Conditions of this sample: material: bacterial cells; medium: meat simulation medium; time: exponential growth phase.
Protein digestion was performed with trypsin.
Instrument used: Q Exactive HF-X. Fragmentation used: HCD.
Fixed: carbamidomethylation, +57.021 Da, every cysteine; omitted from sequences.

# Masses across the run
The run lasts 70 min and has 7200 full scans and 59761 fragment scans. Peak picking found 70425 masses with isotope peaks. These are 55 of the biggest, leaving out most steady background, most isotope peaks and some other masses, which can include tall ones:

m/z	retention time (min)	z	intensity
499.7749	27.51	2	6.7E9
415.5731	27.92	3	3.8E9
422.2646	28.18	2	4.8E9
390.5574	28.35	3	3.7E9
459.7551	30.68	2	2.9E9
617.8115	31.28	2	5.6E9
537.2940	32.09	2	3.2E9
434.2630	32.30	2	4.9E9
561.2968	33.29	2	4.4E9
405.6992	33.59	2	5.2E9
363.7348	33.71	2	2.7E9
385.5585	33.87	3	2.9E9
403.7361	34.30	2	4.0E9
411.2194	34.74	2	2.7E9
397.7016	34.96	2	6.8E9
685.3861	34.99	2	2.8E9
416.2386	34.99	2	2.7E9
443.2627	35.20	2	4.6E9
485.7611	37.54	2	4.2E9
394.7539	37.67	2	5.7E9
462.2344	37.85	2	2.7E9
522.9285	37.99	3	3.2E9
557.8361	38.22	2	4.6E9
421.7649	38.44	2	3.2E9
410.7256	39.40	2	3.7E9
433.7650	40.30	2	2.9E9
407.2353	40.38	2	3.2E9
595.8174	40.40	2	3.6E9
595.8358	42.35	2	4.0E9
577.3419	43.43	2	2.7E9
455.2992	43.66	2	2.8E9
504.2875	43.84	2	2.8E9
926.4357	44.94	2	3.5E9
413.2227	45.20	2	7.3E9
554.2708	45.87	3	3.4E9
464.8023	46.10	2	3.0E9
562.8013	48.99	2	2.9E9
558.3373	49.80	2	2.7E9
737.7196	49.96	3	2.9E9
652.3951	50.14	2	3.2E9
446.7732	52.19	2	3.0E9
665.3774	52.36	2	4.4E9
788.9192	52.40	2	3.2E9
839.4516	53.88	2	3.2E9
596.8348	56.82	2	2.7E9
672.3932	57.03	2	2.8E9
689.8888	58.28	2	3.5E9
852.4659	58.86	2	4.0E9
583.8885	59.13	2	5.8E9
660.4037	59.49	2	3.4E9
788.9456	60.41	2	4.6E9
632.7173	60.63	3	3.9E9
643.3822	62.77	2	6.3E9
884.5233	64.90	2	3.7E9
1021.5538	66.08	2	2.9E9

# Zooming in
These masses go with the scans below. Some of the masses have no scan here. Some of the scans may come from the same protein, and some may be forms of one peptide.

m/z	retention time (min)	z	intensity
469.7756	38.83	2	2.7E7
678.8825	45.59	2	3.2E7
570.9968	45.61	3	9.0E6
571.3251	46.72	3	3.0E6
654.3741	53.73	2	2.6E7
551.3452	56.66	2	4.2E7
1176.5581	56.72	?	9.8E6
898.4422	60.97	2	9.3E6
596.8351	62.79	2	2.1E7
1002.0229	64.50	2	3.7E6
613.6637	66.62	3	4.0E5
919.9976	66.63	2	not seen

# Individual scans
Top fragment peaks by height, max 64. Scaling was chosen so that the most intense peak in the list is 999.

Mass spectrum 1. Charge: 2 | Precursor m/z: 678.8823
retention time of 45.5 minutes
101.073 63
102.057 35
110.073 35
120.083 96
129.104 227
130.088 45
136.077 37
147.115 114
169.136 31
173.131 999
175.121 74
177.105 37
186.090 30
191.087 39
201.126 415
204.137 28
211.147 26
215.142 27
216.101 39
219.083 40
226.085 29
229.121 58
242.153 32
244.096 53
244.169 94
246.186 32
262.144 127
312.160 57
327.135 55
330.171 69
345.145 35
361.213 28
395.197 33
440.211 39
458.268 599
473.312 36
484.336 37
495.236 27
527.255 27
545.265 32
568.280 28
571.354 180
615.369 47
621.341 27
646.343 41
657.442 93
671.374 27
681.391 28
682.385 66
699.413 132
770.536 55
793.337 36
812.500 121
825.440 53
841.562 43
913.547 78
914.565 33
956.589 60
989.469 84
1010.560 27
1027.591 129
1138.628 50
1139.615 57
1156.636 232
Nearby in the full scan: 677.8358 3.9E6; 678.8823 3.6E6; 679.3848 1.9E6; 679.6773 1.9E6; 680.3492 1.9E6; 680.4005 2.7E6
Rank 1: TVENTLQLPVDK
Confidence in the match: very high
Peak labels:
147.115	y(1)
262.144	y(2)
361.213	y(3)
458.268	y(4)
571.354	y(5)
699.413	y(6)
812.500	y(7)
913.547	y(8)
1027.591	y(9)
1156.636	y(10)
201.126	b(2)
330.171	b(3)
545.265	b(5)
129.104	y(1)-H2O
130.088	y(1)-NH3
682.385	y(6)-NH3
1010.560	y(9)-NH3
1138.628	y(10)-H2O
1139.615	y(10)-NH3
312.160	b(3)-H2O
527.255	b(5)-H2O
173.131	a(2)
211.147	internal LP
215.142	internal TL
216.101	internal NT
226.085	internal EN-H2O
229.121	internal VE
242.153	internal LQ
244.096	internal EN
327.135	internal ENT-H2O
345.145	internal ENT
101.073	immonium Q
102.057	immonium E

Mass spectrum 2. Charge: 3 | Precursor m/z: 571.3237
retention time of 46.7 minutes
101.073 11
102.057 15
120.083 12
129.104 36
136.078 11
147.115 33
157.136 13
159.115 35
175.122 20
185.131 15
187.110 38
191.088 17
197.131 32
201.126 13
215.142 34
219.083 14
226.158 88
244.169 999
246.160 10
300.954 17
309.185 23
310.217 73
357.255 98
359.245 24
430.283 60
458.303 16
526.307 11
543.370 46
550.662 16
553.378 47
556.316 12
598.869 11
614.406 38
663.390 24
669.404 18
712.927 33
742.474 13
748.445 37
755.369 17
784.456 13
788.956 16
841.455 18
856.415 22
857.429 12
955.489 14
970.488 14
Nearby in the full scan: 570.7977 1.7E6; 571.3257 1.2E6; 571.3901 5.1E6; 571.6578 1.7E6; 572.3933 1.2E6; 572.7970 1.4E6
Rank 1: unidentified

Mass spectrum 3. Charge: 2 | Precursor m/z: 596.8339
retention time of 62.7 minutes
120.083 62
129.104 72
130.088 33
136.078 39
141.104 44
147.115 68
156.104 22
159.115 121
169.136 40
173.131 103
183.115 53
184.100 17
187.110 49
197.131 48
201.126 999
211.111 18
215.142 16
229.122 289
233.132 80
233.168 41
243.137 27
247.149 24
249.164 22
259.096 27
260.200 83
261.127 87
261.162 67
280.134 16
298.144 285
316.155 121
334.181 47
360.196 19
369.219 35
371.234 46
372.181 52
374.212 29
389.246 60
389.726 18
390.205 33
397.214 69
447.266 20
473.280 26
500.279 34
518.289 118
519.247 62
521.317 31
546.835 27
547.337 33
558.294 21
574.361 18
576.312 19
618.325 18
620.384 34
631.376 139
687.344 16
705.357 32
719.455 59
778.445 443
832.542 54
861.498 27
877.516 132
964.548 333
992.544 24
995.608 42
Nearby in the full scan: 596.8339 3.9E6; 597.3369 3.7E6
Rank 1: DLSVFIEELK
Confidence in the match: very high
Peak labels:
147.115	y(1)
260.200	y(2)
389.246	y(3)
518.289	y(4)
631.376	y(5)
778.445	y(6)
389.726	y(6)++
877.516	y(7)
964.548	y(8)
229.122	b(2)
316.155	b(3)
129.104	y(1)-H2O
130.088	y(1)-NH3
371.234	y(3)-H2O
500.279	y(4)-H2O
211.111	b(2)-H2O
298.144	b(3)-H2O
397.214	b(4)-H2O
201.126	a(2)
159.115	internal SV-CO
187.110	internal SV
215.142	internal IE-CO
233.168	internal FI-CO
243.137	internal IE
247.149	internal VF
259.096	internal EE
261.162	internal FI
334.181	internal SVF
372.181	internal IEE
390.205	internal FIE
447.266	internal LSVF
120.083	immonium F

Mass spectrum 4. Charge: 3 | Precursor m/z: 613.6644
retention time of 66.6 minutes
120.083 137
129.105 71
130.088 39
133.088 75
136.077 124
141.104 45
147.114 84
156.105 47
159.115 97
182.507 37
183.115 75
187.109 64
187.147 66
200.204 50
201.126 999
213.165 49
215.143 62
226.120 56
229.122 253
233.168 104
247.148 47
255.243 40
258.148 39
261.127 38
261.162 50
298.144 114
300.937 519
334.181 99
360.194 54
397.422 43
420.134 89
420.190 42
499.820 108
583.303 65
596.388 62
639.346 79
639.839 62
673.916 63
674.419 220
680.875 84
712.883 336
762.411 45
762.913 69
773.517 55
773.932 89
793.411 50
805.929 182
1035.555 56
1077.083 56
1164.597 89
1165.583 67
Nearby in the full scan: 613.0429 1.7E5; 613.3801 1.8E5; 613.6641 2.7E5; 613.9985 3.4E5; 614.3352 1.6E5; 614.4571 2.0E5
Compared with scan 3, the neutral mass is about 646.32 Da heavier. The peaks in common include scan 3's b(2) and y(1). Moved by the same mass, divided by the ion's charge: that scan's y(3) to 1035.555 (y(8) here), y(4) to 1164.597 (y(9) here), y(6)++ to 712.883 (y(11)++ here).
Rank 1: DLSVFIEELKEIM(ox)EK
Confidence in the match: very high
Peak labels:
147.114	y(1)
793.411	y(6)
1035.555	y(8)
1164.597	y(9)
639.346	y(10)++
712.883	y(11)++
762.411	y(12)++
805.929	y(13)++
229.122	b(2)
129.105	y(1)-H2O
130.088	y(1)-NH3
258.148	y(2)-H2O
773.932	y(13)-CH4SO++
298.144	b(3)-H2O
201.126	a(2)
159.115	internal SV-CO
187.109	internal SV
233.168	internal FI-CO
247.148	internal VF
261.162	internal FI
334.181	internal SVF
120.083	immonium F
762.913	y(12)++ iso1

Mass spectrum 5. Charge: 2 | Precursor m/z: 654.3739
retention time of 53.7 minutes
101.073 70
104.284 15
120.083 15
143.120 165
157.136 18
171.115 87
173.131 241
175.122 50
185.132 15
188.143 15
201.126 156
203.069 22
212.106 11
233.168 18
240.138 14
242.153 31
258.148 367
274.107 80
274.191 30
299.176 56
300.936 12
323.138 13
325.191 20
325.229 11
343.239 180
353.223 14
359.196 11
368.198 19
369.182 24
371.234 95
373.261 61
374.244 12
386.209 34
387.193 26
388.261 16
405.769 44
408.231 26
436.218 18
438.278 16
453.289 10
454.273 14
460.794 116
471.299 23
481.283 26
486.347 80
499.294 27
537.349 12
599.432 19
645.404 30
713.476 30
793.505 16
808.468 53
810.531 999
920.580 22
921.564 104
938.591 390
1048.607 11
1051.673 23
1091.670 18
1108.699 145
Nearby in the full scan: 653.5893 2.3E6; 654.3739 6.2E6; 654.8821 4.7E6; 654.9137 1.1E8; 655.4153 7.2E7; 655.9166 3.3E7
Rank 1: SDALLYGTLNIK
Confidence in the match: high
Peak labels:
374.244	y(3)
645.404	y(6)
808.468	y(7)
203.069	b(2)
274.107	b(3)
387.193	b(4)
369.182	b(4)-H2O
359.196	a(4)
Likely co-fragmented peptide: SLGIQPNILVVR, charge 2, m/z 654.91; its peaks: y(1) 175.122, b(2) 201.126, b(3) 258.148, y(2) 274.191, b(4) 371.234, y(3) 373.261, y(4) 486.347, b(5) 499.294, y(5) 599.432, y(6) 713.476, y(7) 810.531, y(8) 938.591, y(9) 1051.673, y(10) 1108.699

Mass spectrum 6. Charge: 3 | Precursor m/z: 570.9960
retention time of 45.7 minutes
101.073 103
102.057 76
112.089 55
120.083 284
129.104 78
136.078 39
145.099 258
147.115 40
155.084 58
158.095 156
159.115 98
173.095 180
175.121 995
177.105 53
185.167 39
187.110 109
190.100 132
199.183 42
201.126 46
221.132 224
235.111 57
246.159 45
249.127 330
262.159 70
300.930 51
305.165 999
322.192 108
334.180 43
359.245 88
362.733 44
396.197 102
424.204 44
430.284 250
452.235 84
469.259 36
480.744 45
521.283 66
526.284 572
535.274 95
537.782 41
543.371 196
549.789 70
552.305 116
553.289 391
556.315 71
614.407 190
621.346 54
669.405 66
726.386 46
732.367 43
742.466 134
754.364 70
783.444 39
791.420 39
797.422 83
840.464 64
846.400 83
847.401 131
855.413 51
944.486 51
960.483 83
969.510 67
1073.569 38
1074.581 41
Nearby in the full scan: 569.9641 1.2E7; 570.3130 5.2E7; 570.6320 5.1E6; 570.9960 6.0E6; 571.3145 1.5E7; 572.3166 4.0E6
Rank 1: KGLQELNGEQALALAR
Confidence in the match: very high
Peak labels:
175.121	y(1)
246.159	y(2)
359.245	y(3)
430.284	y(4)
543.371	y(5)
614.407	y(6)
742.466	y(7)
556.315	b(5)
669.405	b(6)
783.444	b(7)
840.464	b(8)
969.510	b(9)
158.095	y(1)-NH3
101.073	immonium Q
102.057	immonium E
112.089	immonium R-NH3

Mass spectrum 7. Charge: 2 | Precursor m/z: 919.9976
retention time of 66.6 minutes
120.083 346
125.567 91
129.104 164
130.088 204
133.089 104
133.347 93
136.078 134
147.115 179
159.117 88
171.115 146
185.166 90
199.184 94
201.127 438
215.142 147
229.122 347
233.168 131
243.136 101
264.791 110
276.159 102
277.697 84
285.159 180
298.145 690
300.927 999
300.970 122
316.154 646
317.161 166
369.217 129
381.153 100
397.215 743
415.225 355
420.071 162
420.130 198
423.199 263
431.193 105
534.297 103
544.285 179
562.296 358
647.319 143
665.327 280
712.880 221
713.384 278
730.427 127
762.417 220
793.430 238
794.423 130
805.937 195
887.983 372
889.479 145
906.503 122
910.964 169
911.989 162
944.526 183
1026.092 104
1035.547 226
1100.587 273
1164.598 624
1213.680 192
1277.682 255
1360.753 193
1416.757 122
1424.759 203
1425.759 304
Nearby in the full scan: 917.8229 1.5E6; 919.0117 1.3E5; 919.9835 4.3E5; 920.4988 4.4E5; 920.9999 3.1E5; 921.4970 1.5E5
Same neutral mass as scan 4, at another charge and at about the same time. Shared peaks include that scan's b(2), y(1), y(6), y(8), y(9), y(11)++, y(12)++ and y(13)++.
Rank 1: DLSVFIEELKEIM(ox)EK
Confidence in the match: high
Peak labels:
147.115	y(1)
276.159	y(2)
423.199	y(3)
665.327	y(5)
793.430	y(6)
906.503	y(7)
1035.547	y(8)
1164.598	y(9)
1277.682	y(10)
1424.759	y(11)
712.880	y(11)++
762.417	y(12)++
805.937	y(13)++
229.122	b(2)
316.154	b(3)
415.225	b(4)
562.296	b(5)
129.104	y(1)-H2O
130.088	y(1)-NH3
647.319	y(5)-H2O
889.479	y(7)-NH3
1213.680	y(10)-CH4SO
1360.753	y(11)-CH4SO
298.145	b(3)-H2O
397.215	b(4)-H2O
544.285	b(5)-H2O
201.127	a(2)
534.297	a(5)
215.142	internal IE-CO
243.136	internal IE
120.083	immonium F
713.384	y(11)++ iso1
1425.759	y(11) iso1

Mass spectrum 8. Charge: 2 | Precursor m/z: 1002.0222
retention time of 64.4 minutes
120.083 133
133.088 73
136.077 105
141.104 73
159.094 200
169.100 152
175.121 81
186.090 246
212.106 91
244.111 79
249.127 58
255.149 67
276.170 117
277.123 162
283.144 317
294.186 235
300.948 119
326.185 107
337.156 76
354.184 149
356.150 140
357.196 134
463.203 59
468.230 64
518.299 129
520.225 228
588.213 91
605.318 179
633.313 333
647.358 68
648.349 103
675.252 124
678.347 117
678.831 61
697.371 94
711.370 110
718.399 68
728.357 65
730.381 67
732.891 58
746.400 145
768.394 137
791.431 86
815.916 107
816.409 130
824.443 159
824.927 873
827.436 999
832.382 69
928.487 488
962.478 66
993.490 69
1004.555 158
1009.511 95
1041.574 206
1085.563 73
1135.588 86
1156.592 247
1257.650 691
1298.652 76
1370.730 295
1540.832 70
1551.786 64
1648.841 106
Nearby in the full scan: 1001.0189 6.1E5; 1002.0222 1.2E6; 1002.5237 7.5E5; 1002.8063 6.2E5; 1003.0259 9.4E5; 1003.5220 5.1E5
Rank 1: FEWGLITDITPPDLETR
Confidence in the match: very high
Peak labels:
175.121	y(1)
276.170	y(2)
518.299	y(4)
730.381	y(6)
827.436	y(7)
928.487	y(8)
1041.574	y(9)
1156.592	y(10)
1257.650	y(11)
1370.730	y(12)
1540.832	y(14)
277.123	b(2)
463.203	b(3)
520.225	b(4)
633.313	b(5)
746.400	b(6)
962.478	b(8)
249.127	a(2)
605.318	a(5)
718.399	a(6)
244.111	internal WG
357.196	internal WGL
120.083	immonium F
159.094	immonium W

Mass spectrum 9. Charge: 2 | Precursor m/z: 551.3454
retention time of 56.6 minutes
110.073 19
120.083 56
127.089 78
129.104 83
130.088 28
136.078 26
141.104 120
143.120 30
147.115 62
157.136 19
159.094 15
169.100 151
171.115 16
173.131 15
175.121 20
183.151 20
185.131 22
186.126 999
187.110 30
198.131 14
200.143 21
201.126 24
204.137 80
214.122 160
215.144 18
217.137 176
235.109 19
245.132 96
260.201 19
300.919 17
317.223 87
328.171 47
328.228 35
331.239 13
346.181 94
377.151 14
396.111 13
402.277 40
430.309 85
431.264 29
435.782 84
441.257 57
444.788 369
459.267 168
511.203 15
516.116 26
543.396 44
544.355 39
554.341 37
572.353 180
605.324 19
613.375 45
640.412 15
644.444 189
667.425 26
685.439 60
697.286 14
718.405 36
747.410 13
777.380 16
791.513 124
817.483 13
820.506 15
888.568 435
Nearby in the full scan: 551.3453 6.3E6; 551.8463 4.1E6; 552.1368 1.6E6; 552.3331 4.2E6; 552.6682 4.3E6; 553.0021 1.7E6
Rank 1: NVPFTIIIGK
Confidence in the match: very high
Peak labels:
147.115	y(1)
204.137	y(2)
317.223	y(3)
430.309	y(4)
543.396	y(5)
644.444	y(6)
791.513	y(7)
888.568	y(8)
444.788	y(8)++
214.122	b(2)
129.104	y(1)-H2O
130.088	y(1)-NH3
187.110	y(2)-NH3
435.782	y(8)-H2O++
186.126	a(2)
215.144	internal TI
217.137	internal PF-CO
245.132	internal PF
328.171	internal PFT-H2O
328.228	internal TII
346.181	internal PFT
459.267	internal PFTI
572.353	internal PFTII
685.439	internal PFTIII
120.083	immonium F
Likely co-fragmented peptide: VALKLDPTVLEEISK, charge 3, m/z 552.33; its peaks: b(2) 171.115, y(5) 605.324, b(6) 640.412, y(6) 718.405, y(7) 817.483

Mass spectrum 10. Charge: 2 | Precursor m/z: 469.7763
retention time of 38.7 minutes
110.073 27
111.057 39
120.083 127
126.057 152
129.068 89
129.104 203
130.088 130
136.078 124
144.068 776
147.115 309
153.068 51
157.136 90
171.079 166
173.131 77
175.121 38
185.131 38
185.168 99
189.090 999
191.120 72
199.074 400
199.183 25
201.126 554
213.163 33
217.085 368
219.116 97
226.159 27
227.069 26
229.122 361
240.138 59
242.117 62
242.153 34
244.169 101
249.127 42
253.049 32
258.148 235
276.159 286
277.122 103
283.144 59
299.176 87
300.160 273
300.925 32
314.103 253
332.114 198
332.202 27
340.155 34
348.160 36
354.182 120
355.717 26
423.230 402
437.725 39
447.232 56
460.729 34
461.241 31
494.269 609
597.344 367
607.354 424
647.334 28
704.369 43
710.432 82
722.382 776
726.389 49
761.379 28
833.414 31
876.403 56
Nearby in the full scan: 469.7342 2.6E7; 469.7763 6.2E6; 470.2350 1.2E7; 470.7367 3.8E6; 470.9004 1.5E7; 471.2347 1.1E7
Rank 1: DIIPNAAPK
Confidence in the match: very high
Peak labels:
147.115	y(1)
244.169	y(2)
597.344	y(6)
299.176	y(6)++
710.432	y(7)
355.717	y(7)++
229.122	b(2)
129.104	y(1)-H2O
130.088	y(1)-NH3
226.159	y(2)-H2O
201.126	a(2)
Likely co-fragmented peptide: DTDLAFEK, charge 2, m/z 469.73; its peaks: b(2) 217.085, y(2) 276.159, b(3) 332.114, y(3) 423.230, y(4) 494.269, y(5) 607.354, y(6) 722.382

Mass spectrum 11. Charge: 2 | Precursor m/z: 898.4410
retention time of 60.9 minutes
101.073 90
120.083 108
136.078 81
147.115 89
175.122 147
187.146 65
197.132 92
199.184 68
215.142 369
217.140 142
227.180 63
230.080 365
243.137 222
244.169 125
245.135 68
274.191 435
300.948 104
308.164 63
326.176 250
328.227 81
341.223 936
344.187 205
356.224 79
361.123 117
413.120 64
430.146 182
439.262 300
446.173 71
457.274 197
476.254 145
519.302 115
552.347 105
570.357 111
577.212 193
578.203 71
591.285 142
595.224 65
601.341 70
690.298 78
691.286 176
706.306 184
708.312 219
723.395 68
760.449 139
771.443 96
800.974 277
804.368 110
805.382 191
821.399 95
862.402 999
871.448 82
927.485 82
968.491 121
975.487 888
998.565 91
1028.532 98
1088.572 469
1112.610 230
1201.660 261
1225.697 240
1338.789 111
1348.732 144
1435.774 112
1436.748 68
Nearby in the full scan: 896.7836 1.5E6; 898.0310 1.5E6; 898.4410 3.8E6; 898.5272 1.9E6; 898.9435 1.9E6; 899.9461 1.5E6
Rank 1: DNMSFLIIGVDDSDVR
Confidence in the match: very high
Peak labels:
175.122	y(1)
274.191	y(2)
476.254	y(4)
591.285	y(5)
706.306	y(6)
805.382	y(7)
862.402	y(8)
975.487	y(9)
1088.572	y(10)
1201.660	y(11)
1348.732	y(12)
1435.774	y(13)
230.080	b(2)
361.123	b(3)
595.224	b(5)
708.312	b(6)
821.399	b(7)
430.146	b(4)-H2O
577.212	b(5)-H2O
578.203	b(5)-NH3
690.298	b(6)-H2O
691.286	b(6)-NH3
804.368	b(7)-NH3
199.184	internal LI-CO
227.180	internal LI
120.083	immonium F
Likely co-fragmented peptide: EITLLLNNLSETLPPK, charge 2, m/z 898.03; its peaks: y(1) 147.115, b(2) 243.137, y(2) 244.169, y(3) 341.223, b(3) 344.187, b(4) 457.274, b(5) 570.357, y(9) 998.565, y(10) 1112.610, y(11) 1225.697, y(12) 1338.789

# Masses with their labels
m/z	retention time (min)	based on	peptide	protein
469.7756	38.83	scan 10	DIIPNAAPK	dnaA
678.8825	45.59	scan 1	TVENTLQLPVDK	LytR family transcriptional regulator (A0A1D2LB03)
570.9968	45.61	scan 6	KGLQELNGEQALALAR	LytR family transcriptional regulator (A0A1D2LB03)
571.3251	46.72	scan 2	unlabelled	-
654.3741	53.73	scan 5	SDALLYGTLNIK	LytR family transcriptional regulator (A0A1D2LB03)
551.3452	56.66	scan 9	NVPFTIIIGK	Lipoprotein (A0A2X0S6Q6)
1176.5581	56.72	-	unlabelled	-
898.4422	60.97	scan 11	DNMSFLIIGVDDSDVR	LytR family transcriptional regulator (A0A1D2LB03)
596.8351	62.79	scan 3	DLSVFIEELK	nrdR
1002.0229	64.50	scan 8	FEWGLITDITPPDLETR	dnaA
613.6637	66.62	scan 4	DLSVFIEELKEIM(ox)EK	nrdR
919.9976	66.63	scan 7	DLSVFIEELKEIM(ox)EK	nrdR

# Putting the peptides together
- Scans 1, 5, 6 and 11: 4 peptides of LytR family transcriptional regulator (CNY62_07020, A0A1D2LB03). These scans cover residues 73-88, 96-107, 152-163 and 206-221 of its 359 residues.
- Scans 3, 4 and 7: 2 peptides of Transcriptional repressor NrdR (nrdR, A0A1D2JZX9). These scans cover residues 136-150 of its 152 residues.
- Scans 8 and 10: 2 peptides of Chromosomal replication initiator protein DnaA (dnaA, A0A1D2KLJ2). These scans cover residues 265-281 and 344-352 of its 447 residues.